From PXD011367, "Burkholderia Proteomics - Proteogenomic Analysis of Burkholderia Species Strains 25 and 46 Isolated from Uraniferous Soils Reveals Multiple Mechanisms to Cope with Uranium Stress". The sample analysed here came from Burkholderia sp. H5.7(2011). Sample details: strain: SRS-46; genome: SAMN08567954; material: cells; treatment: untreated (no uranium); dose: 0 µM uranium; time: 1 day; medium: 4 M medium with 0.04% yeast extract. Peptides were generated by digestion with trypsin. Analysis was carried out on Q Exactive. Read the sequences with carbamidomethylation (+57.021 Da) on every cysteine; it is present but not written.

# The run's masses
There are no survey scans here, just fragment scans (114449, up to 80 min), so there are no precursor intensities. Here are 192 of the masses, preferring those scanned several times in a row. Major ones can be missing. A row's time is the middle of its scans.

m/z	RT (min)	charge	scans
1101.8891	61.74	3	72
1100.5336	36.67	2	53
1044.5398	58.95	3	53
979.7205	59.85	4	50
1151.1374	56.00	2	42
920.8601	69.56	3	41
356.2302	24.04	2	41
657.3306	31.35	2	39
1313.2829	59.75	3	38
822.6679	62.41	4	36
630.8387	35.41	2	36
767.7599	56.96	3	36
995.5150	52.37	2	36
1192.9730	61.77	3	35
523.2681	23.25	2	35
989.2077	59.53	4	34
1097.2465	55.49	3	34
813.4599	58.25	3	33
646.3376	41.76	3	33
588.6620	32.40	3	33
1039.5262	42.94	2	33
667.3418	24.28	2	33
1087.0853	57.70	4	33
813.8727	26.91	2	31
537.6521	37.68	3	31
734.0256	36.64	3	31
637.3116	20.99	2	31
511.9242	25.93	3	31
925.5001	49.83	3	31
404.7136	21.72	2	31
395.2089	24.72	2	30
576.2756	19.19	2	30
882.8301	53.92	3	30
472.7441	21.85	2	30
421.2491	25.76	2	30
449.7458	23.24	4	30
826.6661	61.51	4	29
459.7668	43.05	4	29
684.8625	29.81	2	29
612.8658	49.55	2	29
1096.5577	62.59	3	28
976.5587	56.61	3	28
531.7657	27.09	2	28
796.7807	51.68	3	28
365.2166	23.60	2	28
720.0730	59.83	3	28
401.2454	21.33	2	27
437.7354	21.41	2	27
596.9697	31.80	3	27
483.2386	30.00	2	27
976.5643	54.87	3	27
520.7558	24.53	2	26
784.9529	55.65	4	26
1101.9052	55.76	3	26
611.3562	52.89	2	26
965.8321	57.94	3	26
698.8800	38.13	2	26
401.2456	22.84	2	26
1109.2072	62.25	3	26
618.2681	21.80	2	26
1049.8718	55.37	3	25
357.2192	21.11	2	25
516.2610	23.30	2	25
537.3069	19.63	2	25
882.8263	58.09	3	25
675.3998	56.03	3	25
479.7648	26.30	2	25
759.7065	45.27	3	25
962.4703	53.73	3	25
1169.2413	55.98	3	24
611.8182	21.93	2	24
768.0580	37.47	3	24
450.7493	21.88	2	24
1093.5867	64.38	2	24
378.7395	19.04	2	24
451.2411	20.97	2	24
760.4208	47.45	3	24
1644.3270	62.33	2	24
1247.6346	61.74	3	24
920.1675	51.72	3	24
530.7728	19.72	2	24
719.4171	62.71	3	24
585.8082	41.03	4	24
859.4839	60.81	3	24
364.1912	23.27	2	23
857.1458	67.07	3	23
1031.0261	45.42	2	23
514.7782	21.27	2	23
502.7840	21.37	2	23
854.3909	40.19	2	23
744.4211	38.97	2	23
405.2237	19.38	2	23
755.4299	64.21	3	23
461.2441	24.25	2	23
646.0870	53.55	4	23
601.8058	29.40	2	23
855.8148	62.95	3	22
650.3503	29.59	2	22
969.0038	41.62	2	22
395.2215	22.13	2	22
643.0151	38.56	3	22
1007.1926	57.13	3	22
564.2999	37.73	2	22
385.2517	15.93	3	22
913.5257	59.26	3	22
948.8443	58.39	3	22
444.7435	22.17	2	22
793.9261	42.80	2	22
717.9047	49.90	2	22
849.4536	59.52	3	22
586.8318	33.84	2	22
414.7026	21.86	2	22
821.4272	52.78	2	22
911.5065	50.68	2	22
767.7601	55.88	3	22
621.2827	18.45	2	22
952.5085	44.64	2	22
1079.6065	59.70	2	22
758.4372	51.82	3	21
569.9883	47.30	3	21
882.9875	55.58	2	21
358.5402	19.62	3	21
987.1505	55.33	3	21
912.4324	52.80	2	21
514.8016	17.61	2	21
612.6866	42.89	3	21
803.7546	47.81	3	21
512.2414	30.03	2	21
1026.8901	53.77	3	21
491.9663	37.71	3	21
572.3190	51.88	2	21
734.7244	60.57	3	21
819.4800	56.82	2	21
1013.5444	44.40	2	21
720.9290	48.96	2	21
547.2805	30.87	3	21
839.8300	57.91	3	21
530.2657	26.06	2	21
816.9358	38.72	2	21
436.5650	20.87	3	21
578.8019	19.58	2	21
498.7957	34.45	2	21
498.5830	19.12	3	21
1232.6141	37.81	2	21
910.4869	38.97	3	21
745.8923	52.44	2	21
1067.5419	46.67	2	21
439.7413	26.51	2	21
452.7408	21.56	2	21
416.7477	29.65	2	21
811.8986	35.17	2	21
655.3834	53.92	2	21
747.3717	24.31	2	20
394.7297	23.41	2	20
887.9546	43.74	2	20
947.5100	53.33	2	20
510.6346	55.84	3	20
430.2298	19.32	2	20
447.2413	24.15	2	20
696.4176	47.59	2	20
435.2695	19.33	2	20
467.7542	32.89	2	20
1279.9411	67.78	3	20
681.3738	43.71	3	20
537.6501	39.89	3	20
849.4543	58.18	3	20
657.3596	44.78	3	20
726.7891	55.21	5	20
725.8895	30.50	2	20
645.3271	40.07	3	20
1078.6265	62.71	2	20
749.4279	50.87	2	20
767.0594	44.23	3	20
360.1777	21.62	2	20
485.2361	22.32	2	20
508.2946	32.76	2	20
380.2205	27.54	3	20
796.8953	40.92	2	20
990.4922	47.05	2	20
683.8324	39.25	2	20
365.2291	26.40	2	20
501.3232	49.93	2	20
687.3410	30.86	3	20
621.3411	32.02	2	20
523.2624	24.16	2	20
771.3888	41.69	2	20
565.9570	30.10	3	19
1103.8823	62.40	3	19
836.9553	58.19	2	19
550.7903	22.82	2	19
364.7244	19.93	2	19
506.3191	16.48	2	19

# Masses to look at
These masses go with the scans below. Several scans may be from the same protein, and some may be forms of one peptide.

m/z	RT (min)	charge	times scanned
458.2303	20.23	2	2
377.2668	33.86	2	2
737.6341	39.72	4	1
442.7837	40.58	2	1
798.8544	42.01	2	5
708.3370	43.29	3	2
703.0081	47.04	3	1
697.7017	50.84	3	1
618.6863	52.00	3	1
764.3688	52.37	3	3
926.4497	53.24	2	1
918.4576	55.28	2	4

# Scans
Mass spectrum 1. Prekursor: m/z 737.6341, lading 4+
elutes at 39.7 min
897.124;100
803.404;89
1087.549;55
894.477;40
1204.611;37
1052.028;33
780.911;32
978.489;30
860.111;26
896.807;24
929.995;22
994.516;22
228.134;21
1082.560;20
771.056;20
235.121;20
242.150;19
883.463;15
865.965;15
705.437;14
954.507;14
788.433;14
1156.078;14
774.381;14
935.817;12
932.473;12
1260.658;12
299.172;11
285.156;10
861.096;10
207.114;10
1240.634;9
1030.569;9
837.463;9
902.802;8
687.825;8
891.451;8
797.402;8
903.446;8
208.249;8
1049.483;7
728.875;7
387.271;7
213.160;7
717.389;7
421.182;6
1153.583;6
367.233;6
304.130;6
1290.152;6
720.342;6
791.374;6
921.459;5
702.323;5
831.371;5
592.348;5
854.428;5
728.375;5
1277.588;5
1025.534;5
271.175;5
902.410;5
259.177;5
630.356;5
Top candidate: AAVQGLPHADEAGGLSGRPVFEASNEVIR (0.99)
Peak assignments: y3 = 387.271 | y5 = 630.356 | y6 = 717.389 | y7 = 788.433 | y11 = 1260.658 | y14^2+ = 780.911 | y15^2+ = 837.463 | y16^2+ = 865.965 | y17^2+ = 894.477 | y18^2+ = 929.995 | y19^2+ = 994.516 | y20^2+ = 1052.028 | y21^2+ = 1087.549 | y22^2+ = 1156.078 | y22^3+ = 771.056 | y23^2+ = 1204.611 | y23^3+ = 803.404 | y25^3+ = 860.111 | y26^3+ = 902.802 | y27^3+ = 935.817 | b3 = 242.150 | b26^3+ = 854.428 | y2-NH3 = 271.175 | internal-VI = 213.160 | internal-VQ = 228.134 | internal-PH = 235.121 | internal-VQG = 285.156 | internal-AVQ = 299.172 | internal-PHAD = 421.182
Probable second peptide in the scan: AYSAGAAYQFQGLK (2+), giving y5 = 592.348 | y8 = 954.507 | y10 = 1082.560 | y12 = 1240.634

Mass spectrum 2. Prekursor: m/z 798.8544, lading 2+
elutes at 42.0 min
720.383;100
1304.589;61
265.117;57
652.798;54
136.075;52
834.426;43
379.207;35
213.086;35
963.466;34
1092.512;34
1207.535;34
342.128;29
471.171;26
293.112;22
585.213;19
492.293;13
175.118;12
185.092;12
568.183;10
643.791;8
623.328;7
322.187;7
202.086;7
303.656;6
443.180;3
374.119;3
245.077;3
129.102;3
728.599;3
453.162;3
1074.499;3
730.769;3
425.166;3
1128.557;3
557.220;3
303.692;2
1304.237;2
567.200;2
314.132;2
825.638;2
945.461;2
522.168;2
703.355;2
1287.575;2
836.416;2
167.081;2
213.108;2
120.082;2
Top candidate: YEPDEENPMLGFR (0.99)
Peak assignments: y1 = 175.118 | y2 = 322.187 | y3 = 379.207 | y4 = 492.293 | y5 = 623.328 | y6 = 720.383 | y7 = 834.426 | y8 = 963.466 | y9 = 1092.512 | y10 = 1207.535 | y11 = 1304.589 | y11^2+ = 652.798 | b2 = 293.112 | y6-NH3 = 703.355 | y8-H2O = 945.461 | y9-H2O = 1074.499 | y11-H2O^2+ = 643.791 | a2 = 265.117 | internal-PD-CO = 185.092 | internal-PD = 213.086 | internal-DE = 245.077 | internal-EPD = 342.128 | internal-DEE = 374.119 | internal-EPDE = 471.171 | internal-PDEEN = 585.213 | Imm-F = 120.082 | Imm-Y = 136.075

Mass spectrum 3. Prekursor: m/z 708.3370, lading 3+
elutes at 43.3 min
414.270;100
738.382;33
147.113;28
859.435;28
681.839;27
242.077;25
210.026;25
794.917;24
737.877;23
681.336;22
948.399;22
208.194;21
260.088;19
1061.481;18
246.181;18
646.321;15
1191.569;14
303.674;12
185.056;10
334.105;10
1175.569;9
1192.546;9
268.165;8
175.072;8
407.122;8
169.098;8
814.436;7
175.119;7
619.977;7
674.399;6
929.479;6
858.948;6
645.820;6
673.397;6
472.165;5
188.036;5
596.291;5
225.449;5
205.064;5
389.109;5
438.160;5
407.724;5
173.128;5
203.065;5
Top candidate: DSGM(+15.99)ELLAVDFDERDPAVK (0.99)
Peak assignments: y1 = 147.113 | y2 = 246.181 | y4 = 414.270 | y7 = 814.436 | y7^2+ = 407.724 | y8 = 929.479 | y10 = 1191.569 | y10^2+ = 596.291 | y11^2+ = 645.820 | y12^2+ = 681.336 | y13^2+ = 737.877 | y15^2+ = 858.948 | b2 = 203.065 | b3 = 260.088 | b4 = 407.122 | b2-H2O = 185.056 | b3-H2O = 242.077 | b4-H2O = 389.109 | b5-CH4SO = 472.165 | a2 = 175.072 | internal-PA = 169.098 | internal-GM(+15.99) = 205.064 | internal-PAV = 268.165 | internal-GM(+15.99)E = 334.105 | y12^2+ iso1 = 681.839 | y13^2+ iso1 = 738.382

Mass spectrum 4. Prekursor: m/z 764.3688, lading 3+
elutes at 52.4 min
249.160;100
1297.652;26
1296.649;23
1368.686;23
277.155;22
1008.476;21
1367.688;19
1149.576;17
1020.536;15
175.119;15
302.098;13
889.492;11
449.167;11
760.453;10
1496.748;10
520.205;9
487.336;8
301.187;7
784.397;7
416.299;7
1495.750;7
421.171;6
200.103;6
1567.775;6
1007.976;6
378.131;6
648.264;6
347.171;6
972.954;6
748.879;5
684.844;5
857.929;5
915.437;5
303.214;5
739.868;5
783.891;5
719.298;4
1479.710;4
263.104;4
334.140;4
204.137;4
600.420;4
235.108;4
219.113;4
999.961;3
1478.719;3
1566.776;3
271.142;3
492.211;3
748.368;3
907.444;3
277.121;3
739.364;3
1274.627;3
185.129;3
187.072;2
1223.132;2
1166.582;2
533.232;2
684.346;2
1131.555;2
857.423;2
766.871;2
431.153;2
Top candidate: YIADDFAQAFEMECLALKR (0.99)
Peak assignments: y1 = 175.119 | y2 = 303.214 | y3 = 416.299 | y4 = 487.336 | y5 = 600.420 | y6 = 760.453 | y7 = 889.492 | y8 = 1020.536 | y9 = 1149.576 | y10 = 1296.649 | y11 = 1367.688 | y11^2+ = 684.346 | y12 = 1495.750 | y12^2+ = 748.368 | y13 = 1566.776 | y13^2+ = 783.891 | y14^2+ = 857.423 | y17^2+ = 1007.976 | b2 = 277.155 | y9-H2O = 1131.555 | y12-NH3 = 1478.719 | y12-H2O^2+ = 739.364 | y12-NH3^2+ = 739.868 | a2 = 249.160 | internal-IA = 185.129 | internal-AD = 187.072 | internal-AQ = 200.103 | internal-FA = 219.113 | internal-DF-CO = 235.108 | internal-DF = 263.104 | internal-AQA = 271.142 | internal-FE = 277.121 | internal-ADD = 302.098 | internal-DFA = 334.140 | internal-FAQ = 347.171 | internal-DDF = 378.131 | internal-ADDF = 449.167 | y13^2+ iso1 = 784.397 | y10 iso1 = 1297.652 | y11 iso1 = 1368.686 | y12-NH3 iso1 = 1479.710 | y12 iso1 = 1496.748

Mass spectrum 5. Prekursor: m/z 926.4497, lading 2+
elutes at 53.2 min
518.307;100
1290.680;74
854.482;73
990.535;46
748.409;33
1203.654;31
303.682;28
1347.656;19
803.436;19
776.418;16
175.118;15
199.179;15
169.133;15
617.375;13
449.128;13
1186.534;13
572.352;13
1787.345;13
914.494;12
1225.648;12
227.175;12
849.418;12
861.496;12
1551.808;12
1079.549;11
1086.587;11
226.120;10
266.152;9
Top candidate: DEM(+15.99)GLSNVEIMVPFVR (0.99)
Peak assignments: y1 = 175.118 | y4 = 518.307 | y5 = 617.375 | y6 = 748.409 | y7 = 861.496 | y8 = 990.535 | y10 = 1203.654 | y11 = 1290.680 | b4 = 449.128
Probable second peptide in the scan: IGFSTGPNFESSGGIQVR (2+), giving y5 = 572.352 | y8 = 803.436 | y10 = 1079.549 | y13 = 1347.656

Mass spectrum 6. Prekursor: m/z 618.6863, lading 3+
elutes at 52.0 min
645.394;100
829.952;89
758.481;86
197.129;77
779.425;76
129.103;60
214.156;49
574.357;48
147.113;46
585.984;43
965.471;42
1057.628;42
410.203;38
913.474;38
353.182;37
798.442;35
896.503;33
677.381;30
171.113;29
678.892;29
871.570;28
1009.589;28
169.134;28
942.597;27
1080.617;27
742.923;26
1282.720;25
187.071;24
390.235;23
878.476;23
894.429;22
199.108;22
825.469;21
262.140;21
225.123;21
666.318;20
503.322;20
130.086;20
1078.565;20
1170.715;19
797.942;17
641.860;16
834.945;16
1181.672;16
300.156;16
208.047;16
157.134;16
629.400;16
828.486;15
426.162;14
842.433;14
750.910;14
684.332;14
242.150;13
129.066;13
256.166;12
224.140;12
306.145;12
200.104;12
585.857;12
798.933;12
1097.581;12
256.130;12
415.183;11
Top candidate: QLQGAGELDALLAALKDK (0.99)
Peak assignments: y1 = 147.113 | y2 = 262.140 | y3 = 390.235 | y4 = 503.322 | y5 = 574.357 | y6 = 645.394 | y7 = 758.481 | y8 = 871.570 | y9 = 942.597 | y10 = 1057.628 | y11 = 1170.715 | y11^2+ = 585.857 | y13^2+ = 678.892 | y15^2+ = 742.923 | b2 = 242.150 | b7 = 684.332 | y1-H2O = 129.103 | y1-NH3 = 130.086 | y12-NH3 = 1282.720 | y12-NH3^2+ = 641.860 | y16-H2O^2+ = 797.942 | y16-NH3^2+ = 798.442 | b2-H2O = 224.140 | b2-NH3 = 225.123 | b3-NH3 = 353.182 | b4-NH3 = 410.203 | b7-H2O = 666.318 | b9-H2O = 894.429 | b10-H2O = 965.471 | b11-H2O = 1078.565 | a2 = 214.156 | internal-GA = 129.066 | internal-GE = 187.071 | internal-LAA = 256.166 | internal-GEL = 300.156 | internal-GELD = 415.183

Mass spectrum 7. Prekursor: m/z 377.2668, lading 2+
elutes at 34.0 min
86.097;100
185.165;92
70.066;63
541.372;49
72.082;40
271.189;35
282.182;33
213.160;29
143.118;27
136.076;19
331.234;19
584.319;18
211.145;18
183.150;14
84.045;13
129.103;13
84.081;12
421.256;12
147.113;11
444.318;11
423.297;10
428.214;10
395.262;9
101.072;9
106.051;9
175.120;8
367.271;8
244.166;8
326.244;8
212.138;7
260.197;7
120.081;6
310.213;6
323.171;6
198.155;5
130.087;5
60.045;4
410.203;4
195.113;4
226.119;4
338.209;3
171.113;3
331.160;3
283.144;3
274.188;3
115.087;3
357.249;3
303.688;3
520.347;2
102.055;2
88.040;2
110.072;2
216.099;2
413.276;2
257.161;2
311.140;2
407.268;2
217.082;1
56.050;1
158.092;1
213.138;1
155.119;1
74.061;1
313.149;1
Top candidate: LVPLALK (0.95)
Peak assignments: y1 = 147.113 | y2 = 260.197 | y3 = 331.234 | y4 = 444.318 | y5 = 541.372 | y5^2+ = 271.189 | b2 = 213.160 | b3 = 310.213 | b4 = 423.297 | y1-H2O = 129.103 | y1-NH3 = 130.087 | a2 = 185.165 | internal-PL-CO = 183.150 | internal-PL = 211.145 | internal-PLA = 282.182 | Imm-P = 70.066 | Imm-V = 72.082 | Imm-K-NH3 = 84.081 | Imm-L/I = 86.097

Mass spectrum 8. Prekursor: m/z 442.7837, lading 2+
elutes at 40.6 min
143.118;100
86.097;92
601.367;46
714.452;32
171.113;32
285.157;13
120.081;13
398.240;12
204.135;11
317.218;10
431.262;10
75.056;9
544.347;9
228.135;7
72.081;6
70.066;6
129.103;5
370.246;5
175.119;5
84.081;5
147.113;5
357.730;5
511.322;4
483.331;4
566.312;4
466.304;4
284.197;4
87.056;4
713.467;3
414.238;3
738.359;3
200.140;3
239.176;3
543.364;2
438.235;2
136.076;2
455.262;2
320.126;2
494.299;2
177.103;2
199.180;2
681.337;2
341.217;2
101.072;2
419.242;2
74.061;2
Top candidate: GILGLNIGK (0.99)
Peak assignments: y1 = 147.113 | y2 = 204.135 | y3 = 317.218 | y4 = 431.262 | y5 = 544.347 | y6 = 601.367 | y7 = 714.452 | y7^2+ = 357.730 | b2 = 171.113 | b3 = 284.197 | b4 = 341.217 | y1-H2O = 129.103 | y4-NH3 = 414.238 | a2 = 143.118 | internal-LN-CO = 200.140 | internal-LN = 228.135 | internal-GLN = 285.157 | internal-LGLN = 398.240 | Imm-K-NH3 = 84.081 | Imm-L/I = 86.097 | Imm-N = 87.056

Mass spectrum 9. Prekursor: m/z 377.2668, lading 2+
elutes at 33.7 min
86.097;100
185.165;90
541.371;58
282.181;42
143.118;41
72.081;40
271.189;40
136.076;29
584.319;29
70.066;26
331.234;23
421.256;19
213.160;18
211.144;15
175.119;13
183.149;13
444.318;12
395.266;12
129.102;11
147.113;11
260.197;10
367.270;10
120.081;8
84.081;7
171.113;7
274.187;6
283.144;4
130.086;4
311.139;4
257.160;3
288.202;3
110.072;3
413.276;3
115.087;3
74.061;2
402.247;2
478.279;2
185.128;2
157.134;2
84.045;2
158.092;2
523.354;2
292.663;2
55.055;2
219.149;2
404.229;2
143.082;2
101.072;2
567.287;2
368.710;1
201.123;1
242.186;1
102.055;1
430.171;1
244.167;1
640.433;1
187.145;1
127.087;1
Same precursor as scan 7 and at about the same time. Shared peaks include that scan's b2, y1, y2, y3, y4, y5 and y5^2+.
Top candidate: LVPLALK (0.99)
Peak assignments: y1 = 147.113 | y2 = 260.197 | y3 = 331.234 | y4 = 444.318 | y5 = 541.371 | y5^2+ = 271.189 | y6 = 640.433 | b2 = 213.160 | y1-H2O = 129.102 | y1-NH3 = 130.086 | y2-H2O = 242.186 | a2 = 185.165 | internal-LA-CO = 157.134 | internal-PL-CO = 183.149 | internal-LA = 185.128 | internal-PL = 211.144 | internal-PLA = 282.181 | internal-PLAL = 395.266 | Imm-P = 70.066 | Imm-V = 72.081 | Imm-K-NH3 = 84.081 | Imm-L/I = 86.097

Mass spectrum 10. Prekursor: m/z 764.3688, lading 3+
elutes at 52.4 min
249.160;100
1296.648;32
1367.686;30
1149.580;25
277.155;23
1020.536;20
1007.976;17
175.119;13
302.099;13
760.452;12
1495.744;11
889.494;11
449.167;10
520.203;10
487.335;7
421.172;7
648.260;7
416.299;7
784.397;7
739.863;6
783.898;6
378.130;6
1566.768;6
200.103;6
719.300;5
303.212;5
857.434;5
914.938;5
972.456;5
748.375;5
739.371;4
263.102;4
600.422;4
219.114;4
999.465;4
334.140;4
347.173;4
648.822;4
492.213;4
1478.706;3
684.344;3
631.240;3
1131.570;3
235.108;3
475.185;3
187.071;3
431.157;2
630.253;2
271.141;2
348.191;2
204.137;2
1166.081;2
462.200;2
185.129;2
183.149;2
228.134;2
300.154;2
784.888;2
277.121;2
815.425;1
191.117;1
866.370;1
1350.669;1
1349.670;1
The same precursor as scan 4 and at about the same time. Recurring here: scan 4's y11, y11^2+, y12, y12^2+, y13, y13^2+, y14^2+ and y17^2+.
Top candidate: YIADDFAQAFEMECLALKR (0.99)
Peak assignments: y1 = 175.119 | y2 = 303.212 | y3 = 416.299 | y4 = 487.335 | y5 = 600.422 | y6 = 760.452 | y7 = 889.494 | y8 = 1020.536 | y9 = 1149.580 | y10 = 1296.648 | y10^2+ = 648.822 | y11 = 1367.686 | y11^2+ = 684.344 | y12 = 1495.744 | y12^2+ = 748.375 | y13 = 1566.768 | y13^2+ = 783.898 | y14^2+ = 857.434 | y15^2+ = 914.938 | y16^2+ = 972.456 | y17^2+ = 1007.976 | b2 = 277.155 | b3 = 348.191 | y9-H2O = 1131.570 | y11-H2O = 1349.670 | y11-NH3 = 1350.669 | y12-NH3 = 1478.706 | y12-H2O^2+ = 739.371 | y12-NH3^2+ = 739.863 | y17-NH3^2+ = 999.465 | a2 = 249.160 | internal-IA = 185.129 | internal-AD = 187.071 | internal-FA-CO = 191.117 | internal-AQ = 200.103 | internal-FA = 219.114 | internal-DF-CO = 235.108 | internal-DF = 263.102 | internal-AQA = 271.141 | internal-FE = 277.121 | internal-IAD = 300.154 | internal-ADD = 302.099 | internal-DFA = 334.140 | internal-FAQ = 347.173 | internal-DDF = 378.130 | internal-ADDF = 449.167 | internal-DFAQ = 462.200 | y13^2+ iso1 = 784.397

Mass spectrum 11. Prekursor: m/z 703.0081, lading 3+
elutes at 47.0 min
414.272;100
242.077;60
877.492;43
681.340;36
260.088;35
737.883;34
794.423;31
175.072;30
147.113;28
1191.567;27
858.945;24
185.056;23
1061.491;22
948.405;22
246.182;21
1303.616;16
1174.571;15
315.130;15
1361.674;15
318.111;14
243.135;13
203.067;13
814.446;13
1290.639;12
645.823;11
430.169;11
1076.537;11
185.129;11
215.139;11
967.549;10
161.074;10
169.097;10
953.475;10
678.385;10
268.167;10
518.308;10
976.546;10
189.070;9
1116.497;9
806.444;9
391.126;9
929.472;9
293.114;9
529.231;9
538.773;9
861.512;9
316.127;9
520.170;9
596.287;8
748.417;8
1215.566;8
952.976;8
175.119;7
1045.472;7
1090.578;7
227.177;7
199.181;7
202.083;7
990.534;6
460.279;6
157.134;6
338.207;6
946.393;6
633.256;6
Against scan 3, this peptide measures about 15.99 Da lighter. Shared peaks include scan 3's y7, y8, y10, y10^2+, y11^2+, y12^2+, y13^2+ and y15^2+. Shifted by that mass: that scan's b4 to 391.126.
Top candidate: DSGMELLAVDFDERDPAVK (0.99)
Peak assignments: y1 = 147.113 | y2 = 246.182 | y4 = 414.272 | y7 = 814.446 | y8 = 929.472 | y9 = 1076.537 | y9^2+ = 538.773 | y10 = 1191.567 | y10^2+ = 596.287 | y11 = 1290.639 | y11^2+ = 645.823 | y12 = 1361.674 | y12^2+ = 681.340 | y13^2+ = 737.883 | y14^2+ = 794.423 | y15^2+ = 858.945 | y17^2+ = 952.976 | b2 = 203.067 | b3 = 260.088 | b4 = 391.126 | b5 = 520.170 | b6 = 633.256 | b2-H2O = 185.056 | b3-H2O = 242.077 | a2 = 175.072 | internal-LA-CO = 157.134 | internal-GM-CO = 161.074 | internal-PA = 169.097 | internal-LA = 185.129 | internal-GM = 189.070 | internal-LL-CO = 199.181 | internal-EL-CO = 215.139 | internal-LL = 227.177 | internal-EL = 243.135 | internal-PAV = 268.167 | internal-GME = 318.111 | y17^2+ iso1 = 953.475

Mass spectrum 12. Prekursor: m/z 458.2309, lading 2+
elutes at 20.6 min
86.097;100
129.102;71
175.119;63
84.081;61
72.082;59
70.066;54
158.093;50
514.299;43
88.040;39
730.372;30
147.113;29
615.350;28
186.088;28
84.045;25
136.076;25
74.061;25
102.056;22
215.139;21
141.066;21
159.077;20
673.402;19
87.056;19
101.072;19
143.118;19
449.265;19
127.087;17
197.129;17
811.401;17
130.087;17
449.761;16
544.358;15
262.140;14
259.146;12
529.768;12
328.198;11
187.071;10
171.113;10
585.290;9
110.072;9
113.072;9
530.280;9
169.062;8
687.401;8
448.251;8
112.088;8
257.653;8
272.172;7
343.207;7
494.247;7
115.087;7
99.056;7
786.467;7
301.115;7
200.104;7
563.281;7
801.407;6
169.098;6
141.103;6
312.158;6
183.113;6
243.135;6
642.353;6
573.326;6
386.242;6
Top candidate: NADTPIER (0.99)
Peak assignments: y1 = 175.119 | y4 = 514.299 | y4^2+ = 257.653 | y5 = 615.350 | y6 = 730.372 | y7 = 801.407 | b2 = 186.088 | b3 = 301.115 | b2-NH3 = 169.062 | a1 = 87.056 | a2 = 158.093 | Imm-P = 70.066 | Imm-T = 74.061 | Imm-E-H2O = 84.045 | Imm-L/I = 86.097 | Imm-D = 88.040 | Imm-E = 102.056 | Imm-R-NH3 = 112.088

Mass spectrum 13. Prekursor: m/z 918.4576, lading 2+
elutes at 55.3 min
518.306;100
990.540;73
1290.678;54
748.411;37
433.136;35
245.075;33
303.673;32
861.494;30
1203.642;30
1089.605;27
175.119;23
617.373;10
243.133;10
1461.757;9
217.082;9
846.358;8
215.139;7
Relative to scan 5, this peptide measures about 15.98 Da lighter. Shared peaks include scan 5's y1, y4, y5, y6, y7, y8, y10 and y11. Shifted by that mass: that scan's b4 to 433.136.
Top candidate: DEMGLSNVEIMVPFVR (0.99)
Peak assignments: y1 = 175.119 | y4 = 518.306 | y5 = 617.373 | y6 = 748.411 | y7 = 861.494 | y8 = 990.540 | y9 = 1089.605 | y10 = 1203.642 | y11 = 1290.678 | b2 = 245.075 | b4 = 433.136 | b8 = 846.358 | a2 = 217.082 | internal-EI-CO = 215.139 | internal-EI = 243.133

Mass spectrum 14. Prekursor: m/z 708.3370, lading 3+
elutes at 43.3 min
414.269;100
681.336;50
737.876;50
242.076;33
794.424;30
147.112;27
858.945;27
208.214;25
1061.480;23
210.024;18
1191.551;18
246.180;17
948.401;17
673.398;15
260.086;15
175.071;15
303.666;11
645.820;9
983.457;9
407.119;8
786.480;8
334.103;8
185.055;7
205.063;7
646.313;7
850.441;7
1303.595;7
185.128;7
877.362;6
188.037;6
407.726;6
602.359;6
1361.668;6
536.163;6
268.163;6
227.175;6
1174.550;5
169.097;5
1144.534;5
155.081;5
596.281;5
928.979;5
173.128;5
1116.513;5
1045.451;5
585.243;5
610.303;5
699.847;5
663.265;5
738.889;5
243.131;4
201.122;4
Same precursor as scan 3 and at about the same time. Shared peaks include that scan's y4, y7^2+, y10, y10^2+, y11^2+, y12^2+, y13^2+ and y15^2+.
Top candidate: DSGM(+15.99)ELLAVDFDERDPAVK (0.99)
Peak assignments: y1 = 147.112 | y2 = 246.180 | y4 = 414.269 | y7^2+ = 407.726 | y10 = 1191.551 | y10^2+ = 596.281 | y11^2+ = 645.820 | y12 = 1361.668 | y12^2+ = 681.336 | y13^2+ = 737.876 | y14^2+ = 794.424 | y15^2+ = 858.945 | b3 = 260.086 | b4 = 407.119 | b5 = 536.163 | y10-NH3 = 1174.550 | y15-NH3^2+ = 850.441 | b2-H2O = 185.055 | b3-H2O = 242.076 | a2 = 175.071 | internal-PA = 169.097 | internal-LA = 185.128 | internal-GM(+15.99) = 205.063 | internal-LL = 227.175 | internal-EL = 243.131 | internal-PAV = 268.163 | internal-GM(+15.99)E = 334.103

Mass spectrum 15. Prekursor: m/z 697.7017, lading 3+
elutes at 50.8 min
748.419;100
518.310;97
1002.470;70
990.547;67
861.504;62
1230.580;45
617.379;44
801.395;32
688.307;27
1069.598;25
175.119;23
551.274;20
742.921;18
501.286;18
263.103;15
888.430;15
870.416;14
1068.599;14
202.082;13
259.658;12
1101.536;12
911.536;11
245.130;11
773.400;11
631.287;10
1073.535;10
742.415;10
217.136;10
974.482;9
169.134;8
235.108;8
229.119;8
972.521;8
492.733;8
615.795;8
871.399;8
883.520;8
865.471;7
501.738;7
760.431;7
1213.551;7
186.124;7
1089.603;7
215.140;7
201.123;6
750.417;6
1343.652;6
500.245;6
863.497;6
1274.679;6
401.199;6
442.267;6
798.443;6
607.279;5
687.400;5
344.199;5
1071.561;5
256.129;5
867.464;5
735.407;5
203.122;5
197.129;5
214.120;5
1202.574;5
Relative to scan 13, the neutral mass is about 255.18 Da heavier. Recurring here: scan 13's y1, y4, y5, y6, y7 and y8. Shifted by that mass: scan 13's b2 to 500.245 (b4 here), b4 to 688.307 (b6 here), b8 to 1101.536 (b10 here).
Top candidate: VRDEMGLSNVEIMVPFVR (0.99)
Peak assignments: y1 = 175.119 | y4 = 518.310 | y4^2+ = 259.658 | y5 = 617.379 | y6 = 748.419 | y7 = 861.504 | y8 = 990.547 | b4 = 500.245 | b5 = 631.287 | b6 = 688.307 | b7 = 801.395 | b7^2+ = 401.199 | b8 = 888.430 | b9 = 1002.470 | b9^2+ = 501.738 | b10 = 1101.536 | b10^2+ = 551.274 | b11 = 1230.580 | b11^2+ = 615.795 | y4-NH3 = 501.286 | b8-H2O = 870.416 | b8-NH3 = 871.399 | b9-H2O^2+ = 492.733 | b11-NH3 = 1213.551 | b11-NH3^2+ = 607.279 | a7 = 773.400 | internal-VP-CO = 169.134 | internal-NV-CO = 186.124 | internal-VP = 197.129 | internal-LS = 201.123 | internal-SN = 202.082 | internal-NV = 214.120 | internal-IM-CO = 217.136 | internal-VE = 229.119 | internal-IM = 245.130 | internal-IMV = 344.199

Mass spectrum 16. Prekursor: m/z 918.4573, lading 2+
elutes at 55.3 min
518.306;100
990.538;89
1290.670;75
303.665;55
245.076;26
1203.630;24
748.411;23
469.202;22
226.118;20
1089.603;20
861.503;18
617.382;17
The same precursor as scan 13 and at about the same time. The peaks in common include scan 13's y4, y5, y6, y7, y8, y9, y10 and y11.
Top candidate: DEMGLSNVEIMVPFVR (0.99)
Peak assignments: y4 = 518.306 | y5 = 617.382 | y6 = 748.411 | y7 = 861.503 | y8 = 990.538 | y9 = 1089.603 | y10 = 1203.630 | y11 = 1290.670 | b2 = 245.076

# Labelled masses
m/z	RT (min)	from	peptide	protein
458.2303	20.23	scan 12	NADTPIER	pyrD
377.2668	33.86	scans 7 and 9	LVPLALK	pyrD
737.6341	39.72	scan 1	AAVQGLPHADEAGGLSGRPVFEASNEVIR	pyrD
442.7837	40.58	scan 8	GILGLNIGK	pyrD
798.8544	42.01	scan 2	YEPDEENPMLGFR	Phosphoenolpyruvate synthase (A0A107JFY2)
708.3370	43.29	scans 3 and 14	DSGM(+15.99)ELLAVDFDERDPAVK	Phosphoenolpyruvate synthase (A0A107JFY2)
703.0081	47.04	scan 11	DSGMELLAVDFDERDPAVK	Phosphoenolpyruvate synthase (A0A107JFY2)
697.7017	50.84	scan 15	VRDEMGLSNVEIMVPFVR	Phosphoenolpyruvate synthase (A0A107JFY2)
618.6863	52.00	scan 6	QLQGAGELDALLAALKDK	pyrD
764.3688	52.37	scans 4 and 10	YIADDFAQAFEMECLALKR	Phosphoenolpyruvate synthase (A0A107JFY2)
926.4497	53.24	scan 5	DEM(+15.99)GLSNVEIMVPFVR	Phosphoenolpyruvate synthase (A0A107JFY2)
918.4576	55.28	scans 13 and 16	DEMGLSNVEIMVPFVR	Phosphoenolpyruvate synthase (A0A107JFY2)

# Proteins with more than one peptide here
- Scans 1, 6, 7, 8, 9 and 12: 5 peptides of Dihydroorotate dehydrogenase (quinone) (pyrD, A0A107F8L4, Burkholderia ubonensis). These scans cover residues 137-153, 186-203, 214-220 and 255-283 of its 345 residues.
- Scans 2, 3, 4, 5, 10, 11, 13, 14, 15 and 16: 5 peptides of Phosphoenolpyruvate synthase (WM16_15400, A0A107JFY2, Burkholderia ubonensis). These scans cover residues 602-614, 619-655 and 721-739 of its 799 residues.